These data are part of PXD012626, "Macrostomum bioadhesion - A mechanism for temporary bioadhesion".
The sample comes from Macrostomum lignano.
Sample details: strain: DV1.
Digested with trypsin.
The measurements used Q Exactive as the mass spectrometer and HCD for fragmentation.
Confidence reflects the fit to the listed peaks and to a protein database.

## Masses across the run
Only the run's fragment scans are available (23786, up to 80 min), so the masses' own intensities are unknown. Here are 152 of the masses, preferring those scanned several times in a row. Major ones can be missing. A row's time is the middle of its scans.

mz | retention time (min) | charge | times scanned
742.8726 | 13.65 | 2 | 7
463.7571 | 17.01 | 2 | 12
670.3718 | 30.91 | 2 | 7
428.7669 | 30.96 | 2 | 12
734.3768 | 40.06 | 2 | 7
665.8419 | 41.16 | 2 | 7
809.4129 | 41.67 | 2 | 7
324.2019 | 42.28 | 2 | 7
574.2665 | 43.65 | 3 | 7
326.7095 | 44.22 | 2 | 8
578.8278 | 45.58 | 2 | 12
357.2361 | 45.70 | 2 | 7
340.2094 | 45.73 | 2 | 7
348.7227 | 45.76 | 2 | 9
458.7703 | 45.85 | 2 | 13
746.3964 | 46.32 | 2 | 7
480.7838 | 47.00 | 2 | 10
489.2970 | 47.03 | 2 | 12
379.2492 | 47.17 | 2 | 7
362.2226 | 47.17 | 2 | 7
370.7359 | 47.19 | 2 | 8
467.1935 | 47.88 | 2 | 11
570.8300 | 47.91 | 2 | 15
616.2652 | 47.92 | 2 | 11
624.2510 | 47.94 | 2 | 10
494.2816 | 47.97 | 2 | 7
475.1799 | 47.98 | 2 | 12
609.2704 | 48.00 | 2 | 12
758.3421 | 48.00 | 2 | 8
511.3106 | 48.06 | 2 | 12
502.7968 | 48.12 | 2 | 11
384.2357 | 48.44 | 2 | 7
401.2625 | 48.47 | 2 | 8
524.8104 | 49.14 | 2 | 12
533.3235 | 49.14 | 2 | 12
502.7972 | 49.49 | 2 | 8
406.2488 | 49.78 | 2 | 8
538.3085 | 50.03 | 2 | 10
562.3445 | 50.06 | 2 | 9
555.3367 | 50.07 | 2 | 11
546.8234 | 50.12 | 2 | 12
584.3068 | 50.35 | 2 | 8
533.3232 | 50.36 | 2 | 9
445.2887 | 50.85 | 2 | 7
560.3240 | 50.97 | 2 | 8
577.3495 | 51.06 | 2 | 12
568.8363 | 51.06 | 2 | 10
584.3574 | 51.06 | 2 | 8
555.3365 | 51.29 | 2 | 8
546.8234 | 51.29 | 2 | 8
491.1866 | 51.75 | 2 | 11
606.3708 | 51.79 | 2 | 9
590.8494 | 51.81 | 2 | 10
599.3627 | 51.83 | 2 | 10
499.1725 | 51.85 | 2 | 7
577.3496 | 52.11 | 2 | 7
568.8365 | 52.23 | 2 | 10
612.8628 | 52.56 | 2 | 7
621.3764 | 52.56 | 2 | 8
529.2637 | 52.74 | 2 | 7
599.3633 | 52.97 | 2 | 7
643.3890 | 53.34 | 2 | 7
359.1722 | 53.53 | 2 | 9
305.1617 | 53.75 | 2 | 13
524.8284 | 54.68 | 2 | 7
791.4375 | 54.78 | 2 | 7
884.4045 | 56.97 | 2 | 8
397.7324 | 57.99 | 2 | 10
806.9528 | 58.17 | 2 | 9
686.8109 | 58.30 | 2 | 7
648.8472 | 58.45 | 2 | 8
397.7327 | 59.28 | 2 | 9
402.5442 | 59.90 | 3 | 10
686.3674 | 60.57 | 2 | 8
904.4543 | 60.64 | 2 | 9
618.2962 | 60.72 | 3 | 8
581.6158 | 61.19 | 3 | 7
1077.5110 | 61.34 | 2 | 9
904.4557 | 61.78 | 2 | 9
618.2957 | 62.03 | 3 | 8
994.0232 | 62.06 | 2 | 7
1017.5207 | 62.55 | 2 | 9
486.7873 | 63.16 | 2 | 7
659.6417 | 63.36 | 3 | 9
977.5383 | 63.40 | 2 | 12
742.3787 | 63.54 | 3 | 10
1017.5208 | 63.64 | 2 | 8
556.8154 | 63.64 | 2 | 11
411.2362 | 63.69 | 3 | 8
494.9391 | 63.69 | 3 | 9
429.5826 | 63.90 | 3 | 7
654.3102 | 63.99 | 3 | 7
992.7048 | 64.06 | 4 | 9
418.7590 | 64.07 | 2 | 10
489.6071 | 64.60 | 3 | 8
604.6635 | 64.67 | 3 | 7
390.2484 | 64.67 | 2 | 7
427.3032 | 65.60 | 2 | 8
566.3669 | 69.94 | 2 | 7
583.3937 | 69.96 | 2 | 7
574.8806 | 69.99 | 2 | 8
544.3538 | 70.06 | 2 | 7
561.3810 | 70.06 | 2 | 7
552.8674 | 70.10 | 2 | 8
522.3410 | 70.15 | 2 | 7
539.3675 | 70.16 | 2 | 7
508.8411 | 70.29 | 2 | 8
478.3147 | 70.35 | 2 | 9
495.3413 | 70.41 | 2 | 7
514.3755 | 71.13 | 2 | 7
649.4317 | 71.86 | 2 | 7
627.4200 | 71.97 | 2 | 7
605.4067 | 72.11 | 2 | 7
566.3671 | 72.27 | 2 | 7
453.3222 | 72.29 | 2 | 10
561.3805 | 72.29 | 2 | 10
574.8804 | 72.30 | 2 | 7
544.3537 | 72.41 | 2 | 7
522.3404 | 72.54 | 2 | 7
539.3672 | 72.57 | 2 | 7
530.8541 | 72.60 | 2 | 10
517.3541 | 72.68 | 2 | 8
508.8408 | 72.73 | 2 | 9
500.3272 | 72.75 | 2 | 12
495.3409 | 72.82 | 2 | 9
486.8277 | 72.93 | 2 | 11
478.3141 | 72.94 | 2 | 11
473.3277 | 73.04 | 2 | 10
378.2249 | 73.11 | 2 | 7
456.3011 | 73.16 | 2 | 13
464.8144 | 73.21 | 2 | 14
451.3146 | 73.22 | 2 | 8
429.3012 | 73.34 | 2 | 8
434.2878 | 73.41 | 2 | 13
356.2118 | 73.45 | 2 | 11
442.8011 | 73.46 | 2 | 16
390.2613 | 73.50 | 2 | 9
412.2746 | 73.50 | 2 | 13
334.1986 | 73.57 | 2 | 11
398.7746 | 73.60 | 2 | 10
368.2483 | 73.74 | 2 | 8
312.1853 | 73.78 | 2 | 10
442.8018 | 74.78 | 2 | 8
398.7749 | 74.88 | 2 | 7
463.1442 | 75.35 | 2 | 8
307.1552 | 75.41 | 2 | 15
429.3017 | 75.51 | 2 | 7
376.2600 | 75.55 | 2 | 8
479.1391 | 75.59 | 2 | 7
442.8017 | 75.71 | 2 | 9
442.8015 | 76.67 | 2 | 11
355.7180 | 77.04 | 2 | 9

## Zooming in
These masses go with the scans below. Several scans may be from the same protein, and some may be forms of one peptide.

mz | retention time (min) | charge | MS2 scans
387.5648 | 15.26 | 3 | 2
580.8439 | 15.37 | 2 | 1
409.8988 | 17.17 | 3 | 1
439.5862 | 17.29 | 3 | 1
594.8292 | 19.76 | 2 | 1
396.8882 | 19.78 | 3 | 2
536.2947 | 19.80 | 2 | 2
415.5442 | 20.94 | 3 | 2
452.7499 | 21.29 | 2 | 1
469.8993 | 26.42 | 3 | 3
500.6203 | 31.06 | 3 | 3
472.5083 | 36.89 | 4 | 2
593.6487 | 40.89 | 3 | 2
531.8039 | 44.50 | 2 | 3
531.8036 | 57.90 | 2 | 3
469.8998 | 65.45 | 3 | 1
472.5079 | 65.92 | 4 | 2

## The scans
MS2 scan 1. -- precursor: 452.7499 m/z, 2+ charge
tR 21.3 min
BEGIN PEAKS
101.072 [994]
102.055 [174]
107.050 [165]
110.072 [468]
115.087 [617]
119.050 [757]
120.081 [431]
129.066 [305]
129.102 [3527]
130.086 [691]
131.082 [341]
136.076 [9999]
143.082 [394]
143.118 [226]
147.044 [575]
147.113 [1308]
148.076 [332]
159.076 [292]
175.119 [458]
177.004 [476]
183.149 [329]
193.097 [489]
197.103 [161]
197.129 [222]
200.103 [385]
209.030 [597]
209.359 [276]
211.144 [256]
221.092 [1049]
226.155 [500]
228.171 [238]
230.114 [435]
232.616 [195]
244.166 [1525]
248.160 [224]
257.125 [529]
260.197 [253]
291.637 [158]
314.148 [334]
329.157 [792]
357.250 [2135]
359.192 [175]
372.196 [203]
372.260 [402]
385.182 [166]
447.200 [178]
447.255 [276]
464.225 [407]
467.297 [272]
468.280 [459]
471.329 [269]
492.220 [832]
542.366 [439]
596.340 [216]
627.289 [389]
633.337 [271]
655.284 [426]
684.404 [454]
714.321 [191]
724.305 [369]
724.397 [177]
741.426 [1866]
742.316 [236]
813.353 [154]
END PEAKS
Fragment annotation:
147.113  y1 +K
260.197  y2 +L
357.250  y3 +P
684.404  y6 +AQQ
741.426  y7 +G
221.092  b2 +YG
129.102  y1-18
130.086  y1-17
467.297  y4-18
468.280  y4-17
596.340  y5-17
724.397  y7-17
627.289  b6-18
193.097  a2
129.066  GA internal
183.149  PL-28 internal
200.103  AQ internal
211.144  PL internal
257.125  QQ internal
385.182  GAQQ internal
101.072  imm(Q)
136.076  imm(Y)
First choice: YGAQQPLK, high
Source protein: Adenosylhomocysteinase (BOX15_Mlig007282g1, A0A267DL78)

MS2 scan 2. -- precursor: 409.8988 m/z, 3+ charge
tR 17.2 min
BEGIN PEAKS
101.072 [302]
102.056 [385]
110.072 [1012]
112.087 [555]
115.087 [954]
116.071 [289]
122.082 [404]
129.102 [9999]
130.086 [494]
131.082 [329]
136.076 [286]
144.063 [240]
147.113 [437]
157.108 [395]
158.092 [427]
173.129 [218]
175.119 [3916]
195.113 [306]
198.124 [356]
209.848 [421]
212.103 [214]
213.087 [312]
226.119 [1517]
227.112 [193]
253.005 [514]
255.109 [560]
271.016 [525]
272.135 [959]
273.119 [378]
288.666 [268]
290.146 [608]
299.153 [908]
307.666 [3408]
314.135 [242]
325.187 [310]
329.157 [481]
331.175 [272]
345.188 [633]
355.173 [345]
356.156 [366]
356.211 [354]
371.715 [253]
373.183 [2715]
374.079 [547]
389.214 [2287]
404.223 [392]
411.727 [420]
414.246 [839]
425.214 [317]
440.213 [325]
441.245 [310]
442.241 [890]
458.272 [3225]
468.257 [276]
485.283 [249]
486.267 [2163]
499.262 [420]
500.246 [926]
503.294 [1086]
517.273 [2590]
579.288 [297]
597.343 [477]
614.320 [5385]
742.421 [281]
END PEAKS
Fragment annotation:
175.119  y1 +R
290.146  y2 +D
389.214  y3 +V
195.113  y3(2+)
517.273  y4 +Q
614.320  y5 +P
307.666  y5(2+)
742.421  y6 +K
371.715  y6(2+)
272.135  b2 +RD
373.183  b3 +T
486.267  b4 +I
356.211  b6(2+) +KP
157.108  y1-18
158.092  y1-17
273.119  y2-17
499.262  y4-18
500.246  y4-17
299.153  y5-17(2+)
255.109  b2-17
355.173  b3-18
356.156  b3-17
468.257  b4-18
411.727  b7-17(2+)
345.188  a3
458.272  a4
404.223  precursor-17(3+)
198.124  PQ-28 internal
226.119  PQ internal
325.187  PQV internal
440.213  PQVD internal
101.072  imm(Q)
112.087  imm(R-17)
First choice: RDTIKPQVDR, high
Source protein: Adenosylhomocysteinase (BOX15_Mlig007282g1, A0A267DL78)

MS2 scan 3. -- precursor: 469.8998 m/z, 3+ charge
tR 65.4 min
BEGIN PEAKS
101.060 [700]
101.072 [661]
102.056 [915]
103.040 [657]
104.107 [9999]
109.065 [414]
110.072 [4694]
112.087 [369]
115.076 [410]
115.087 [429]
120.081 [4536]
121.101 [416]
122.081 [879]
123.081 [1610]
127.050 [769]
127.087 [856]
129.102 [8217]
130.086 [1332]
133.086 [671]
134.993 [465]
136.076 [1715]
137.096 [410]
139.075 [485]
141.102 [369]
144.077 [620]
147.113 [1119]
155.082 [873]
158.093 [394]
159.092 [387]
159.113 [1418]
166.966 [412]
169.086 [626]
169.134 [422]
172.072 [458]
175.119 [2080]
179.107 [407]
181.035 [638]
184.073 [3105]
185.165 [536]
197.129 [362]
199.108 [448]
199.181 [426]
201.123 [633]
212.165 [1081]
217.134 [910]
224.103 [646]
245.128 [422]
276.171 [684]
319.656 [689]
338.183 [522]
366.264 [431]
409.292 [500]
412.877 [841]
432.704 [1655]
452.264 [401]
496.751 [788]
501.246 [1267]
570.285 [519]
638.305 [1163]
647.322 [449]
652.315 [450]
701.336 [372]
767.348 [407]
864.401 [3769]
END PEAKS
Fragment annotation:
338.183  y2 +RY
501.246  y3 +Y
638.305  y4 +H
319.656  y4(2+)
767.348  y5 +E
864.401  y6 +P
432.704  y6(2+)
496.751  y7(2+) +K
570.285  y8(2+) +F
412.877  y9(3+) +P
647.322  y10(2+) +G
172.072  b2 +NG
144.077  a2
102.056  imm(E)
110.072  imm(H)
112.087  imm(R-17)
120.081  imm(F)
136.076  imm(Y)
First choice: NGPFKPEHYRY, high
Source protein: Adenosylhomocysteinase (BOX15_Mlig007282g1, A0A267DL78)

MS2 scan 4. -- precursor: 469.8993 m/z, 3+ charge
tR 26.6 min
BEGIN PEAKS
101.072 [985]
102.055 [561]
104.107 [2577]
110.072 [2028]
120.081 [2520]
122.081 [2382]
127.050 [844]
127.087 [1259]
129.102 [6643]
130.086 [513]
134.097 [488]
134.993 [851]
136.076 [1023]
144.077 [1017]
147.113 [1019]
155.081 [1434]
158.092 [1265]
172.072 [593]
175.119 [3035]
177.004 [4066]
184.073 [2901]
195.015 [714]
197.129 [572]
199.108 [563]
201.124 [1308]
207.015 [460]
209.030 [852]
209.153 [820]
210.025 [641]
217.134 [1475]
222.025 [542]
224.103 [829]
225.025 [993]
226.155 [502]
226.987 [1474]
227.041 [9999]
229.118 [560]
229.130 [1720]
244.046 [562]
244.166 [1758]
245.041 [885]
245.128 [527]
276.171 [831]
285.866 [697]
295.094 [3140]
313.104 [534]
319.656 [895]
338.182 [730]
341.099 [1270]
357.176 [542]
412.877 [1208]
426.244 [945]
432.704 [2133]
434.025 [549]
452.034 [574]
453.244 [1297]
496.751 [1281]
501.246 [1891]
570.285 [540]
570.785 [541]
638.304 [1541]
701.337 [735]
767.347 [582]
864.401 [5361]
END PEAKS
Same precursor as scan 3, but 39 min earlier. Recurring here: scan 3's y4, y4(2+), y5, y6, y6(2+), y7(2+), y8(2+) and y9(3+).
Fragment annotation:
338.182  y2 +RY
501.246  y3 +Y
638.304  y4 +H
319.656  y4(2+)
767.347  y5 +E
864.401  y6 +P
432.704  y6(2+)
496.751  y7(2+) +K
570.285  y8(2+) +F
412.877  y9(3+) +P
172.072  b2 +NG
144.077  a2
102.055  imm(E)
110.072  imm(H)
120.081  imm(F)
136.076  imm(Y)
570.785  y8(2+) M+1
First choice: NGPFKPEHYRY, high
Source protein: Adenosylhomocysteinase (BOX15_Mlig007282g1, A0A267DL78)

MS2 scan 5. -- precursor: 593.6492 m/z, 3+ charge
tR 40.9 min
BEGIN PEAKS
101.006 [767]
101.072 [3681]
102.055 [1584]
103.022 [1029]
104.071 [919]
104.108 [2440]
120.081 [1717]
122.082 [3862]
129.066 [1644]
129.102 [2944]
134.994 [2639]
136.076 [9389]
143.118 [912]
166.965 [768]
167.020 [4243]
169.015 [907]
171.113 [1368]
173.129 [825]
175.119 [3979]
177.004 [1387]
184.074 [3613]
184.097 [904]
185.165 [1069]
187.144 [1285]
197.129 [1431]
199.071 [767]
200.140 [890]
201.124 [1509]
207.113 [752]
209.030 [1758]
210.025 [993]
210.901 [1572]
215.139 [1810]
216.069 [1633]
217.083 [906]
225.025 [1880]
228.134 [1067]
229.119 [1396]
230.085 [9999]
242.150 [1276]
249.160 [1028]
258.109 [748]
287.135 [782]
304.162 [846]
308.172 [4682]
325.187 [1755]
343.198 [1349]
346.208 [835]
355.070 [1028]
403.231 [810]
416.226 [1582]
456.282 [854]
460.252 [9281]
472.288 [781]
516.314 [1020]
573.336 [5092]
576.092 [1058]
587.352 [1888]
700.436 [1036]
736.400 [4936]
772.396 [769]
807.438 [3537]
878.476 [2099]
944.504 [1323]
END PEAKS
Fragment annotation:
175.119  y1 +R
304.162  y2 +E
403.231  y3 +V
460.252  y4 +G
573.336  y5 +L
736.400  y6 +Y
807.438  y7 +A
878.476  y8 +A
215.139  b2 +LT
343.198  b3 +Q
456.282  b4 +L
287.135  y2-17
197.129  b2-18
325.187  b3-18
187.144  a2
101.072  imm(Q)
102.055  imm(E)
136.076  imm(Y)
First choice: LTQLTSEQAAYLGVER, high
Source protein: Adenosylhomocysteinase (BOX15_Mlig007282g1, A0A267DL78)

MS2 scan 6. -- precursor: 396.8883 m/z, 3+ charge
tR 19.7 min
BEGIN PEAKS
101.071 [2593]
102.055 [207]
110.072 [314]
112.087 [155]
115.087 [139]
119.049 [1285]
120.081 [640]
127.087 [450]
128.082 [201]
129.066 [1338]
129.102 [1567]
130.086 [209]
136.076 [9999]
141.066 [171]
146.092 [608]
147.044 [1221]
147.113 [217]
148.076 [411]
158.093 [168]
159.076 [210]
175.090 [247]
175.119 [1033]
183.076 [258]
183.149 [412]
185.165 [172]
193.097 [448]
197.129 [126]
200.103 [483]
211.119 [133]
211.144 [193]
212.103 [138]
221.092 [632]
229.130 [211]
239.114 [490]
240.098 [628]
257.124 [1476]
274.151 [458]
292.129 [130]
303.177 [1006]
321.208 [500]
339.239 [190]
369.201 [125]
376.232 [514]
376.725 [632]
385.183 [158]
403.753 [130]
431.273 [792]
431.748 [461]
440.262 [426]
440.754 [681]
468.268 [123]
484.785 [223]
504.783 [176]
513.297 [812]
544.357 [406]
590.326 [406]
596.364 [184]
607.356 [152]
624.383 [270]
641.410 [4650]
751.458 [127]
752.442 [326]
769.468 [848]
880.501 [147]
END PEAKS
Relative to scan 1, the neutral mass is about 284.16 Da heavier. Recurring here: that scan's b2. Shifted by that mass: that scan's y1 to 431.273 (y4 here), y2 to 544.357 (y5 here), y3 to 641.410 (y6 here).
Fragment annotation:
175.119  y1 +R
303.177  y3 +GA
431.273  y4 +K
544.357  y5 +L
641.410  y6 +P
321.208  y6(2+)
769.468  y7 +Q
484.785  y9(2+) +AQ
513.297  y10(2+) +G
221.092  b2 +YG
292.129  b3 +A
158.093  y1-17
229.130  y2-17
624.383  y6-17
752.442  y7-17
376.725  y7-17(2+)
880.501  y8-17
440.754  y8-17(2+)
504.783  y10-17(2+)
193.097  a2
129.066  GA internal
183.149  PL-28 internal
200.103  AQ internal
211.144  PL internal
257.124  QQ internal
339.239  PLK internal
385.183  GAQQ internal
101.071  imm(Q)
112.087  imm(R-17)
136.076  imm(Y)
First choice: YGAQQPLKGAR, high
Source protein: Adenosylhomocysteinase (BOX15_Mlig007282g1, A0A267DL78)

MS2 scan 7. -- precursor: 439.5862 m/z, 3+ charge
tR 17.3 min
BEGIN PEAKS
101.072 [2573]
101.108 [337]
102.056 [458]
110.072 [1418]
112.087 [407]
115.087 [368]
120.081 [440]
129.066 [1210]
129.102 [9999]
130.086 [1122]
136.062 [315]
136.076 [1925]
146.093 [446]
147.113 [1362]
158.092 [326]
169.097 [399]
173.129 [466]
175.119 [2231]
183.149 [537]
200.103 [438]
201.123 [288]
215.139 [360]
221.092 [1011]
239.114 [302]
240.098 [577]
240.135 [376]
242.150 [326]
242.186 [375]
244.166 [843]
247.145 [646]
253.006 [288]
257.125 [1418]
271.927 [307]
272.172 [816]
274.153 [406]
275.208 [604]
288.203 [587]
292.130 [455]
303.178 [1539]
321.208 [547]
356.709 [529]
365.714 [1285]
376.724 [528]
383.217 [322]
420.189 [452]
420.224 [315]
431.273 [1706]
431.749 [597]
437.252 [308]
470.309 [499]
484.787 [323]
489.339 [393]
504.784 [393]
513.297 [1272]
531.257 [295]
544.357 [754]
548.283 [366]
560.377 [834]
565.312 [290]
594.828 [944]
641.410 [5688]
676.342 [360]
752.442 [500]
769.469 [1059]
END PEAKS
Against scan 6, the neutral mass is about 128.09 Da heavier. Shared peaks include that scan's y3, y4, y5, y6, y6(2+), y7, y9(2+) and y10(2+). Shifted by that mass: that scan's b3 to 420.224 (b4 here).
Fragment annotation:
175.119  y1 +R
303.178  y3 +GA
431.273  y4 +K
544.357  y5 +L
641.410  y6 +P
321.208  y6(2+)
769.469  y7 +Q
484.787  y9(2+) +AQ
513.297  y10(2+) +G
594.828  y11(2+) +Y
420.224  b4
548.283  b5 +Q
676.342  b6 +Q
158.092  y1-17
752.442  y7-17
376.724  y7-17(2+)
504.784  y10-17(2+)
274.153  b2-18
531.257  b5-17
101.108  a1
257.125  GAQ internal
292.130  YGA internal
420.189  YGAQ internal
101.072  imm(Q)
112.087  imm(R-17)
136.076  imm(Y)
First choice: KYGAQQPLKGAR, high
Source protein: Adenosylhomocysteinase (BOX15_Mlig007282g1, A0A267DL78)

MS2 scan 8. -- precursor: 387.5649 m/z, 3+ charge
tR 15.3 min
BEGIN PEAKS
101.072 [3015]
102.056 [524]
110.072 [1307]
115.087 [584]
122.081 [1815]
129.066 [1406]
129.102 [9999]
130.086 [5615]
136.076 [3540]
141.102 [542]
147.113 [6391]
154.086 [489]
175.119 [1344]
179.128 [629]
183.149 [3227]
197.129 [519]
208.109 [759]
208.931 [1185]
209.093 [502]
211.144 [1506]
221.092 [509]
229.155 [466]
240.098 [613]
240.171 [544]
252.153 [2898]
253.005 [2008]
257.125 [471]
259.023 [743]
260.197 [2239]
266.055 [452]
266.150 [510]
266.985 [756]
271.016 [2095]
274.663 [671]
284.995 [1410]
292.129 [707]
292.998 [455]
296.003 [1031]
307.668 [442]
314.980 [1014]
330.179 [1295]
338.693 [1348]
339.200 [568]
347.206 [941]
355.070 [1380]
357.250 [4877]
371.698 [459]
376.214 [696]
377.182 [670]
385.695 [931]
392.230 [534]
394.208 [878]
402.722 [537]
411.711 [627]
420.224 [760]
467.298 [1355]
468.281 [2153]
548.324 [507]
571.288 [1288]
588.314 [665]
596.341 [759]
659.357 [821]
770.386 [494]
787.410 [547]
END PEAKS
Against scan 1, the neutral mass is about 256.19 Da heavier. Recurring here: scan 1's y1, y2 and y3.
Fragment annotation:
147.113  y1 +K
260.197  y2 +L
357.250  y3 +P
179.128  y3(2+)
129.102  b2(2+) +KK
548.324  b5 +YGA
274.663  b5(2+)
338.693  b6(2+) +Q
402.722  b7(2+) +Q
130.086  y1-17
467.298  y4-18
468.281  y4-17
596.341  y5-17
240.171  b2-17
266.150  b5-17(2+)
659.357  b6-17
330.179  b6-17(2+)
787.410  b7-17
394.208  b7-17(2+)
129.066  GA internal
183.149  PL-28 internal
211.144  PL internal
221.092  YG internal
257.125  QQ internal
292.129  YGA internal
339.200  QPL internal
420.224  KYGA internal
101.072  imm(Q)
136.076  imm(Y)
First choice: KKYGAQQPLK, high
Source protein: Adenosylhomocysteinase (BOX15_Mlig007282g1, A0A267DL78)

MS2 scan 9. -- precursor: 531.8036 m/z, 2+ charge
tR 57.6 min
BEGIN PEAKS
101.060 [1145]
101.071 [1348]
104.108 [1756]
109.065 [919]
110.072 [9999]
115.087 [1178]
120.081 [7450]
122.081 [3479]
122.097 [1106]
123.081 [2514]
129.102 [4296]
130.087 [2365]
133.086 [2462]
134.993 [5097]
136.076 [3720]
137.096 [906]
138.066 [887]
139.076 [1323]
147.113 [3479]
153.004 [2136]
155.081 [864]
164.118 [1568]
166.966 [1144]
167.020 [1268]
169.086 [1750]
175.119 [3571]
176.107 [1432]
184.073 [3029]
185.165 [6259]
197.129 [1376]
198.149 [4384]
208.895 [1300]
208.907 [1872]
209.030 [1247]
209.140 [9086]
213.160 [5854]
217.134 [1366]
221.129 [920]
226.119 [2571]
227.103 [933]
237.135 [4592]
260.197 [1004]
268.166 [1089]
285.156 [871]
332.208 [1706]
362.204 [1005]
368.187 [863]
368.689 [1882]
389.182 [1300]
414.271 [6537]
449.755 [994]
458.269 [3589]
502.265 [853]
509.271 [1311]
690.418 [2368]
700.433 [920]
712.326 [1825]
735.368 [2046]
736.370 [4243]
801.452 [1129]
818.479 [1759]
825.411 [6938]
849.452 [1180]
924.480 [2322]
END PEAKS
Fragment annotation:
147.113  y1 +K
260.197  y2 +I
414.271  y4 +PG
690.418  y6 +YL
818.479  y7 +Q
458.269  y8(2+) +P
129.102  y1-18
130.087  y1-17
801.452  y7-17
449.755  y8-17(2+)
217.134  a2
268.166  LPG internal
389.182  PQY internal
502.265  PQYL internal
101.071  imm(Q)
120.081  imm(F)
136.076  imm(Y)
First choice: FPQYLPGIK, high
Source protein: Adenosylhomocysteinase (BOX15_Mlig007282g1, A0A267DL78)

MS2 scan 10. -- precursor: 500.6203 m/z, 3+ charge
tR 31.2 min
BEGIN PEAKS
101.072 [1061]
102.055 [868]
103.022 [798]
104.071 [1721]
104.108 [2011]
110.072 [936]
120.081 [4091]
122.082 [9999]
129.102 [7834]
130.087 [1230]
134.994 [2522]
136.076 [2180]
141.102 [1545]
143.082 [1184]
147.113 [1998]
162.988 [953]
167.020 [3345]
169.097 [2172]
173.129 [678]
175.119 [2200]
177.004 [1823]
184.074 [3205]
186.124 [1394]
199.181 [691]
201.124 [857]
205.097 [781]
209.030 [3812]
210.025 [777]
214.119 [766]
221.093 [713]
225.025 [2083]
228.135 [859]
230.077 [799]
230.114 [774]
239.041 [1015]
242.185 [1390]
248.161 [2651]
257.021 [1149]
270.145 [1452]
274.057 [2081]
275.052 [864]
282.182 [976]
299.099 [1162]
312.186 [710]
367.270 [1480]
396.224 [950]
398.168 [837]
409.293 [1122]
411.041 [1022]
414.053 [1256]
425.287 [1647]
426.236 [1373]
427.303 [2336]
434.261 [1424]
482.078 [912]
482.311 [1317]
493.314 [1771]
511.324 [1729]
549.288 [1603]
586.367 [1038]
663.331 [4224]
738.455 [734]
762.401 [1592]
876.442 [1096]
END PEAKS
Fragment annotation:
147.113  y1 +K
248.161  y2 +T
434.261  y4 +SV
549.288  y5 +D
663.331  y6 +N
762.401  y7 +V
876.442  y8 +N
242.185  b2 +LK
511.324  b5 +TPA
738.455  b7 +IN
129.102  y1-18
130.087  y1-17
493.314  b5-18
First choice: LKTPAINVNDSVTK, high
Source protein: Adenosylhomocysteinase (BOX15_Mlig007282g1, A0A267DL78)

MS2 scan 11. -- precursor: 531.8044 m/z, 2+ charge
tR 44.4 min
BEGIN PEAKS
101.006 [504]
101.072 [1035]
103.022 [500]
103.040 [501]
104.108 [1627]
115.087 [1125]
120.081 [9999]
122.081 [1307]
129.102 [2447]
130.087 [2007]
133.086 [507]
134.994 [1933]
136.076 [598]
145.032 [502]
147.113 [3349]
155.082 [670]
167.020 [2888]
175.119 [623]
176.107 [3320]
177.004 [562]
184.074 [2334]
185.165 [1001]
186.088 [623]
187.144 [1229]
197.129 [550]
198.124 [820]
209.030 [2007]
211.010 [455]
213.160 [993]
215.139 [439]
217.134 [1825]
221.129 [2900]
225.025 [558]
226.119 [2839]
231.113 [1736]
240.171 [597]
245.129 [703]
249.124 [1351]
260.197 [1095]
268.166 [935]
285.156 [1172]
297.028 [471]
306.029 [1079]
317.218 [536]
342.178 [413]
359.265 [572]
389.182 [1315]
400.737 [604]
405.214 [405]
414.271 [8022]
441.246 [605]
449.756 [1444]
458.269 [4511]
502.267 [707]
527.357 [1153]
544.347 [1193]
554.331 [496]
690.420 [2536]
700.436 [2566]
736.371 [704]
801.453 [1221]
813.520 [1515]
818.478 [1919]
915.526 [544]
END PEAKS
The same precursor as scan 9, but 13 min earlier. The peaks in common include scan 9's y1, y2, y4, y6, y7 and y8(2+).
Fragment annotation:
147.113  y1 +K
260.197  y2 +I
317.218  y3 +G
414.271  y4 +P
527.357  y5 +L
690.420  y6 +Y
818.478  y7 +Q
915.526  y8 +P
458.269  y8(2+)
245.129  b2 +FP
129.102  y1-18
130.087  y1-17
801.453  y7-17
449.756  y8-17(2+)
217.134  a2
155.082  PG internal
198.124  PQ-28 internal
226.119  PQ internal
268.166  LPG internal
389.182  PQY internal
405.214  QYL internal
502.267  PQYL internal
101.072  imm(Q)
120.081  imm(F)
136.076  imm(Y)
First choice: FPQYLPGIK, high
Source protein: Adenosylhomocysteinase (BOX15_Mlig007282g1, A0A267DL78)

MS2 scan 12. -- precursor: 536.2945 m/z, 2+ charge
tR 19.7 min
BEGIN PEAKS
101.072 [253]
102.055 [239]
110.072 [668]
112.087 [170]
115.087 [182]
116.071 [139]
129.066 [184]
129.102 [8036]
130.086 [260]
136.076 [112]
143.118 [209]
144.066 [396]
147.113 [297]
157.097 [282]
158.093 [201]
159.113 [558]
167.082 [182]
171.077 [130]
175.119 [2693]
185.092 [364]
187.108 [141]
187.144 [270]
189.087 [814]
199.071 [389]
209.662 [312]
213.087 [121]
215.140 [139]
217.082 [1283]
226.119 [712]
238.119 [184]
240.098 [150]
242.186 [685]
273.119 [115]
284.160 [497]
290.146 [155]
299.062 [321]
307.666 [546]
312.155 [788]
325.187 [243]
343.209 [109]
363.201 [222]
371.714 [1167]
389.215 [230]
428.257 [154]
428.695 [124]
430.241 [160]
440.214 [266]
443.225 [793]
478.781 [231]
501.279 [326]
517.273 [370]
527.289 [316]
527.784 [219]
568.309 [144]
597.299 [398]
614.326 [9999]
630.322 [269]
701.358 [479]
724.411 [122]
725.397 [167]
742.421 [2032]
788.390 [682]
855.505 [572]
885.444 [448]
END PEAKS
Against scan 2, the neutral mass is about 156.10 Da lighter. Shared peaks include scan 2's y1, y2, y3, y4, y5, y5(2+), y6 and y6(2+). Moved by the same mass: scan 2's b3 to 217.082 (b2 here).
Fragment annotation:
175.119  y1 +R
290.146  y2 +D
389.215  y3 +V
517.273  y4 +Q
614.326  y5 +P
307.666  y5(2+)
742.421  y6 +K
371.714  y6(2+)
855.505  y7 +I
428.257  y7(2+)
478.781  y8(2+) +T
217.082  b2 +DT
158.093  y1-17
273.119  y2-17
597.299  y5-17
724.411  y6-18
725.397  y6-17
363.201  y6-17(2+)
199.071  b2-18
312.155  b3-18
189.087  a2
527.289  precursor-18(2+)
527.784  precursor-17(2+)
187.144  TI-28 internal
215.140  TI internal
226.119  PQ internal
242.186  IK internal
325.187  PQV internal
440.214  PQVD internal
101.072  imm(Q)
112.087  imm(R-17)
First choice: DTIKPQVDR, high
Source protein: Adenosylhomocysteinase (BOX15_Mlig007282g1, A0A267DL78)

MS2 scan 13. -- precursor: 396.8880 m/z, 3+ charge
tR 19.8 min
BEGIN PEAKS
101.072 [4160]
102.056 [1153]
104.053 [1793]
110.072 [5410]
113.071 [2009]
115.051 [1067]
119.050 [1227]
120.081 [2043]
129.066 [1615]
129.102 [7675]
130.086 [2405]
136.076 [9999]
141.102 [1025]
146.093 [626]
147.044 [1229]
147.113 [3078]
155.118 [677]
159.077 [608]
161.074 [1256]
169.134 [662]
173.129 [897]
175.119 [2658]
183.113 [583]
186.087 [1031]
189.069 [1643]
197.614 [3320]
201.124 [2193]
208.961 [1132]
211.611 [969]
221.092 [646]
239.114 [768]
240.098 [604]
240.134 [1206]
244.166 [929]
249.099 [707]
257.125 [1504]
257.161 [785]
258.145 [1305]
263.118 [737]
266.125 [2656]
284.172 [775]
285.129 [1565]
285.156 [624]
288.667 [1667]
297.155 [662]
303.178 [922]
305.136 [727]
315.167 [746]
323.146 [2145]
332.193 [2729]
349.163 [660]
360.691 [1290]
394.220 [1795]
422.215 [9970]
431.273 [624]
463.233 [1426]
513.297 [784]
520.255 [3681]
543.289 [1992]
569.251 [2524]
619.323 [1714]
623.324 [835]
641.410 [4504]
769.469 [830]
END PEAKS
The same precursor as scan 6 and at about the same time. Recurring here: that scan's b2, y1, y3, y4, y6, y7 and y10(2+).
Fragment annotation:
175.119  y1 +R
303.178  y3 +GA
431.273  y4 +K
641.410  y6 +PL
769.469  y7 +Q
513.297  y10(2+) +GAQ
221.092  b2 +YG
101.072  imm(Q)
136.076  imm(Y)
First choice: YGAQQPLKGAR, high
Source protein: Adenosylhomocysteinase (BOX15_Mlig007282g1, A0A267DL78)

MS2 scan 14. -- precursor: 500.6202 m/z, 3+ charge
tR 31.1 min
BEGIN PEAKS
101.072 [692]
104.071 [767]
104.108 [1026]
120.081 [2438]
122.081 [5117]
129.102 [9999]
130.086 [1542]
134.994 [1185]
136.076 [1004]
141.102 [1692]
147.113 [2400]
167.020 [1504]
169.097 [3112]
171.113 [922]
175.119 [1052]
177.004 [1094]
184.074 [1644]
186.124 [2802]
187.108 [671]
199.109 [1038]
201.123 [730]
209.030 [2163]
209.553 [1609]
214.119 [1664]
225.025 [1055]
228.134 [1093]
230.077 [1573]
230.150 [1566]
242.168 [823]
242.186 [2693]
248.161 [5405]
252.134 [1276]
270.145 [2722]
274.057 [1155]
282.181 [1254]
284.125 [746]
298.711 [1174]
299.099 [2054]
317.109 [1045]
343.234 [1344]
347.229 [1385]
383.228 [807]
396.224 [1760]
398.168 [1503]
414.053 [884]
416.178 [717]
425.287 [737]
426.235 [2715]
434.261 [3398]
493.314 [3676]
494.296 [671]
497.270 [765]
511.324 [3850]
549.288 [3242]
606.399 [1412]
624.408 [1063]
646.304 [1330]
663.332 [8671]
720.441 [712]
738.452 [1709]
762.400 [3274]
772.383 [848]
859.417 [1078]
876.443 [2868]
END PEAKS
Same precursor as scan 10 and at about the same time. Recurring here: scan 10's b7, y1, y2, y4, y5, y6, y7 and y8.
Fragment annotation:
147.113  y1 +K
248.161  y2 +T
347.229  y3 +V
434.261  y4 +S
549.288  y5 +D
663.332  y6 +N
762.400  y7 +V
876.443  y8 +N
242.186  b2 +LK
343.234  b3 +T
511.324  b5 +PA
624.408  b6 +I
738.452  b7 +N
129.102  y1-18
130.086  y1-17
230.150  y2-18
646.304  y6-17
859.417  y8-17
493.314  b5-18
494.296  b5-17
606.399  b6-18
720.441  b7-18
141.102  PA-28 internal
169.097  PA internal
171.113  TP-28 internal
186.124  NV-28 internal
187.108  SV internal
199.109  TP internal
201.123  VT internal
214.119  NV internal
228.134  IN internal
230.077  ND internal
252.134  TPA-18 internal
270.145  TPA internal
282.181  PAI internal
299.099  NDS-18 internal
317.109  NDS internal
383.228  TPAI internal
396.224  PAIN internal
416.178  VNDS internal
First choice: LKTPAINVNDSVTK, high
Source protein: Adenosylhomocysteinase (BOX15_Mlig007282g1, A0A267DL78)

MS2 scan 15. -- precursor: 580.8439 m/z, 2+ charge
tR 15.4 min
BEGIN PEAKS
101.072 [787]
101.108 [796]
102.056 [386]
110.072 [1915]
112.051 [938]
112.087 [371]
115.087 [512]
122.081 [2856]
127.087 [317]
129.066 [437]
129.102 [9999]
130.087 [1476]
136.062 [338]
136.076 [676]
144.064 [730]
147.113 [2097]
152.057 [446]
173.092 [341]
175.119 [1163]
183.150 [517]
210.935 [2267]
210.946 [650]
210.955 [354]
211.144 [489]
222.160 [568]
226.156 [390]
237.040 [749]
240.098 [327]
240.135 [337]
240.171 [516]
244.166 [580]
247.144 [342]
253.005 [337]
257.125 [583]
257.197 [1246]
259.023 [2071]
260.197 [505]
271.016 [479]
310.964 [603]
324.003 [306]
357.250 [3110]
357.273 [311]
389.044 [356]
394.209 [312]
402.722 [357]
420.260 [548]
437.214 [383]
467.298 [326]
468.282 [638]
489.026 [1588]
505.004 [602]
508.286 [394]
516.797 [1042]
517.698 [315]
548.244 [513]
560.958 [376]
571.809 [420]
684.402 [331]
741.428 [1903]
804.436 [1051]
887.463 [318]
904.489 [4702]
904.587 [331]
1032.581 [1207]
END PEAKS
Same neutral mass as scan 8, at another charge and at about the same time. The peaks in common include that scan's b7(2+), y1, y2 and y3.
Fragment annotation:
147.113  y1 +K
260.197  y2 +L
357.250  y3 +P
684.402  y6 +AQQ
741.428  y7 +G
904.489  y8 +Y
1032.581  y9 +K
516.797  y9(2+)
257.197  b2 +KK
420.260  b3 +Y
804.436  b7
402.722  b7(2+)
129.102  y1-18
130.087  y1-17
467.298  y4-18
468.282  y4-17
887.463  y8-17
508.286  y9-17(2+)
240.171  b2-17
394.209  b7-17(2+)
101.108  a1
257.125  GAQ internal
101.072  imm(Q)
136.076  imm(Y)
First choice: KKYGAQQPLK, high
Source protein: Adenosylhomocysteinase (BOX15_Mlig007282g1, A0A267DL78)

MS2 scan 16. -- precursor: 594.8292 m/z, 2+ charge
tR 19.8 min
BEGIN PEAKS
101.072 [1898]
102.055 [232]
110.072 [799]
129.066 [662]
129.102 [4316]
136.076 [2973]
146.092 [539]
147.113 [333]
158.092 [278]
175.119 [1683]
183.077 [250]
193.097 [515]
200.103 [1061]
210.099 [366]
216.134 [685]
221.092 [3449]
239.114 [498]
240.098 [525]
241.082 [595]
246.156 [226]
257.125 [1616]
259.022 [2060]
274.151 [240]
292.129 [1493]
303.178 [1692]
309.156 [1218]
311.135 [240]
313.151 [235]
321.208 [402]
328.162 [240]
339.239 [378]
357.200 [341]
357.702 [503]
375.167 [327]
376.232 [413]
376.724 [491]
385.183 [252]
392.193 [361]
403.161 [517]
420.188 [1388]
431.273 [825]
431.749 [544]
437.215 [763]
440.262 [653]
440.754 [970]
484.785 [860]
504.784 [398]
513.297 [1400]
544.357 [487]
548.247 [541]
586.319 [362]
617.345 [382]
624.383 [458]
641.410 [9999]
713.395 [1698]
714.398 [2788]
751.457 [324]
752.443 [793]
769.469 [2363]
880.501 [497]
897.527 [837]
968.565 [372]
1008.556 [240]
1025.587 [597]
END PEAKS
The same neutral mass as scan 6, at another charge and at about the same time. Recurring here: scan 6's y3, y4, y5, y6, y6(2+), y7, y9(2+) and y10(2+).
Fragment annotation:
175.119  y1 +R
246.156  y2 +A
303.178  y3 +G
431.273  y4 +K
544.357  y5 +L
641.410  y6 +P
321.208  y6(2+)
769.469  y7 +Q
897.527  y8 +Q
968.565  y9 +A
484.785  y9(2+)
1025.587  y10 +G
513.297  y10(2+)
221.092  b2 +YG
292.129  b3 +A
420.188  b4 +Q
548.247  b5 +Q
158.092  y1-17
624.383  y6-17
752.443  y7-17
376.724  y7-17(2+)
880.501  y8-17
440.754  y8-17(2+)
1008.556  y10-17
504.784  y10-17(2+)
403.161  b4-17
193.097  a2
392.193  a4
586.319  precursor-17(2+)
129.066  GA internal
200.103  AQ internal
257.125  QQ internal
328.162  AQQ internal
339.239  PLK internal
385.183  GAQQ internal
101.072  imm(Q)
136.076  imm(Y)
First choice: YGAQQPLKGAR, high
Source protein: Adenosylhomocysteinase (BOX15_Mlig007282g1, A0A267DL78)

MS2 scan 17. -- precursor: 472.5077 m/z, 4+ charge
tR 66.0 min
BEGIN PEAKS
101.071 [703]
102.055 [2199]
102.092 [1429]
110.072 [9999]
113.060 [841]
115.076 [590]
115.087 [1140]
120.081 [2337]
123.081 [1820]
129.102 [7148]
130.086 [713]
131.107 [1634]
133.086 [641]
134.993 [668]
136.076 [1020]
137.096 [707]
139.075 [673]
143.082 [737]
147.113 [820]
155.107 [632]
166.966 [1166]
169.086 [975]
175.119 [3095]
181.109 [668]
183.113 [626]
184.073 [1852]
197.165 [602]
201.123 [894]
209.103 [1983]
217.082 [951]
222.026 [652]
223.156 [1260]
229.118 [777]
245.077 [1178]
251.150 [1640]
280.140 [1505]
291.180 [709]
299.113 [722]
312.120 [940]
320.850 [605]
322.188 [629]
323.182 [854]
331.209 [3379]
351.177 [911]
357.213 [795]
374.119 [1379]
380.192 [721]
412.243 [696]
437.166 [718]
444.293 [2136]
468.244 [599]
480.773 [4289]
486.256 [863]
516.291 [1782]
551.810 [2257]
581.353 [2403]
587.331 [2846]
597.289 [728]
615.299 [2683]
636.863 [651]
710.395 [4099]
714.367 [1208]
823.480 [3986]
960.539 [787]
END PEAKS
Fragment annotation:
175.119  y1 +R
331.209  y3 +GV
444.293  y4 +L
581.353  y5 +H
291.180  y5(2+)
710.395  y6 +E
823.480  y7 +L
412.243  y7(2+)
960.539  y8 +H
480.773  y8(2+)
320.850  y8(3+)
516.291  y9(2+) +A
551.810  y10(2+) +A
587.331  y11(2+) +A
636.863  y12(2+) +V
357.213  b3 +KLD
486.256  b4 +E
615.299  b5 +E
714.367  b6 +V
597.289  b5-18
115.087  AA-28 internal
143.082  AA internal
181.109  AH-28 internal
201.123  LD-28 internal
209.103  AH internal
217.082  DE-28 internal
223.156  HL-28 internal
229.118  LD internal
245.077  DE internal
251.150  HL internal
280.140  AAH internal
322.188  AHL internal
351.177  AAAH internal
374.119  DEE internal
380.192  HLE internal
102.055  imm(E)
110.072  imm(H)
First choice: KLDEEVAAAHLEHLGVR, high
Source protein: Adenosylhomocysteinase (BOX15_Mlig007282g1, A0A267DL78)

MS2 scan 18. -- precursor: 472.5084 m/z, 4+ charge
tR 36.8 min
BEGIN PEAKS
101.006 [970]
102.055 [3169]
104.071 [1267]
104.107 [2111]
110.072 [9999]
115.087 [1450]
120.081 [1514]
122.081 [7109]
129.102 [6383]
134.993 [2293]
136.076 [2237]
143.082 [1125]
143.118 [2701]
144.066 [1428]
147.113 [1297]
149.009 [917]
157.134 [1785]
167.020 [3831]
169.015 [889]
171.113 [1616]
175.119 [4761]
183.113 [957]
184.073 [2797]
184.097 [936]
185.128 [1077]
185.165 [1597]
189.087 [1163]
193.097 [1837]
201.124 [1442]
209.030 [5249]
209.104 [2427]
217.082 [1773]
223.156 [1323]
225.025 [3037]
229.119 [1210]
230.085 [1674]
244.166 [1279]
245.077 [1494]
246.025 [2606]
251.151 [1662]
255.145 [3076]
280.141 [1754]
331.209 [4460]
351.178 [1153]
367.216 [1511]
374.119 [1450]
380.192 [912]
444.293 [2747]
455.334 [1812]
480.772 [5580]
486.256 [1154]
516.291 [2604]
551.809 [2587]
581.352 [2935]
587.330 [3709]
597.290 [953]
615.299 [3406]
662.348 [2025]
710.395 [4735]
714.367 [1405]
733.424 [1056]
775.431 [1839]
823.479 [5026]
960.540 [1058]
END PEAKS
Same precursor as scan 17, but 29 min earlier. Shared peaks include scan 17's y5, y6, y7, y8, y8(2+), y9(2+), y10(2+) and y11(2+).
Fragment annotation:
175.119  y1 +R
331.209  y3 +GV
444.293  y4 +L
581.352  y5 +H
710.395  y6 +E
823.479  y7 +L
960.540  y8 +H
480.772  y8(2+)
516.291  y9(2+) +A
551.809  y10(2+) +A
587.330  y11(2+) +A
486.256  b4
615.299  b5 +E
714.367  b6 +V
597.290  b5-18
280.141  AAH internal
351.178  AAAH internal
374.119  DEE internal
380.192  HLE internal
102.055  imm(E)
110.072  imm(H)
First choice: KLDEEVAAAHLEHLGVR, high
Source protein: Adenosylhomocysteinase (BOX15_Mlig007282g1, A0A267DL78)

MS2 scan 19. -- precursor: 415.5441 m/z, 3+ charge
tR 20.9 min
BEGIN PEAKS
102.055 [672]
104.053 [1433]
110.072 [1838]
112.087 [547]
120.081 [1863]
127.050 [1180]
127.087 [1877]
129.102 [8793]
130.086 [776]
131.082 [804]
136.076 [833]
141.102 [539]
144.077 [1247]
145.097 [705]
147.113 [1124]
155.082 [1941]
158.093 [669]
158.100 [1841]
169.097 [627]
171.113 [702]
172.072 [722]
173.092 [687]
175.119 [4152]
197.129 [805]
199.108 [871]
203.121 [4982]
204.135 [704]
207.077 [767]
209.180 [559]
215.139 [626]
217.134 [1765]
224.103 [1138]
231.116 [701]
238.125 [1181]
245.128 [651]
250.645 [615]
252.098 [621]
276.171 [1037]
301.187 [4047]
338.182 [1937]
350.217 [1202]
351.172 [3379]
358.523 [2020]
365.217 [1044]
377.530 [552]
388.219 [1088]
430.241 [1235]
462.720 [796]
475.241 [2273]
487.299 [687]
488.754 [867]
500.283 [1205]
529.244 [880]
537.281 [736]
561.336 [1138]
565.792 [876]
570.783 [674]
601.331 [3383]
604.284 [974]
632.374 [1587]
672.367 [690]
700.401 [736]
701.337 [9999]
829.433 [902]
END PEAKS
Compared with scan 4, this peptide measures about 163.07 Da lighter. The peaks in common include scan 4's b2. Moved by the same mass, divided by the ion's charge: that scan's y2 to 175.119 (y1 here), y3 to 338.182 (y2 here), y4 to 475.241 (y3 here), y4(2+) to 238.125 (y3(2+) here), y5 to 604.284 (y4 here).
Fragment annotation:
175.119  y1 +R
338.182  y2 +Y
475.241  y3 +H
238.125  y3(2+)
604.284  y4 +E
701.337  y5 +P
351.172  y5(2+)
829.433  y6 +K
488.754  y7(2+) +F
537.281  y8(2+) +P
358.523  y8(3+)
565.792  y9(2+) +G
377.530  y9(3+)
172.072  b2 +NG
158.093  y1-17
252.098  b3-17
144.077  a2
102.055  imm(E)
110.072  imm(H)
112.087  imm(R-17)
120.081  imm(F)
136.076  imm(Y)
First choice: NGPFKPEHYR, high
Source protein: Adenosylhomocysteinase (BOX15_Mlig007282g1, A0A267DL78)

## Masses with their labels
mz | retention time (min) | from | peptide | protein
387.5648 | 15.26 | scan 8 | KKYGAQQPLK | Adenosylhomocysteinase (A0A267DL78)
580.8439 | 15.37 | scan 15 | KKYGAQQPLK | Adenosylhomocysteinase (A0A267DL78)
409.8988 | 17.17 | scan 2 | RDTIKPQVDR | Adenosylhomocysteinase (A0A267DL78)
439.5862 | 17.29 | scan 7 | KYGAQQPLKGAR | Adenosylhomocysteinase (A0A267DL78)
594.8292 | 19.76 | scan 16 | YGAQQPLKGAR | Adenosylhomocysteinase (A0A267DL78)
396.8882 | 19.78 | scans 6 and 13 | YGAQQPLKGAR | Adenosylhomocysteinase (A0A267DL78)
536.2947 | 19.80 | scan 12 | DTIKPQVDR | Adenosylhomocysteinase (A0A267DL78)
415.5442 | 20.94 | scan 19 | NGPFKPEHYR | Adenosylhomocysteinase (A0A267DL78)
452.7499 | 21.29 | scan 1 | YGAQQPLK | Adenosylhomocysteinase (A0A267DL78)
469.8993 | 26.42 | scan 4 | NGPFKPEHYRY | Adenosylhomocysteinase (A0A267DL78)
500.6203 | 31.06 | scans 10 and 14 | LKTPAINVNDSVTK | Adenosylhomocysteinase (A0A267DL78)
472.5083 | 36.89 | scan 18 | KLDEEVAAAHLEHLGVR | Adenosylhomocysteinase (A0A267DL78)
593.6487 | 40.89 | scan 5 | LTQLTSEQAAYLGVER | Adenosylhomocysteinase (A0A267DL78)
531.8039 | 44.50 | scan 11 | FPQYLPGIK | Adenosylhomocysteinase (A0A267DL78)
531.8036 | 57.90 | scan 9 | FPQYLPGIK | Adenosylhomocysteinase (A0A267DL78)
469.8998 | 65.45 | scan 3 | NGPFKPEHYRY | Adenosylhomocysteinase (A0A267DL78)
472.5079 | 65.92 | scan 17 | KLDEEVAAAHLEHLGVR | Adenosylhomocysteinase (A0A267DL78)

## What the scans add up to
- Scans 1, 2, 3, 4, 5, 6, 7, 8, 9, 10, 11, 12, 13, 14, 15, 16, 17, 18 and 19: 12 peptides of Adenosylhomocysteinase (BOX15_Mlig007282g1, A0A267DL78). These scans cover residues 36-48, 143-151, 173-186, 317-326 and 386-429 of its 429 residues.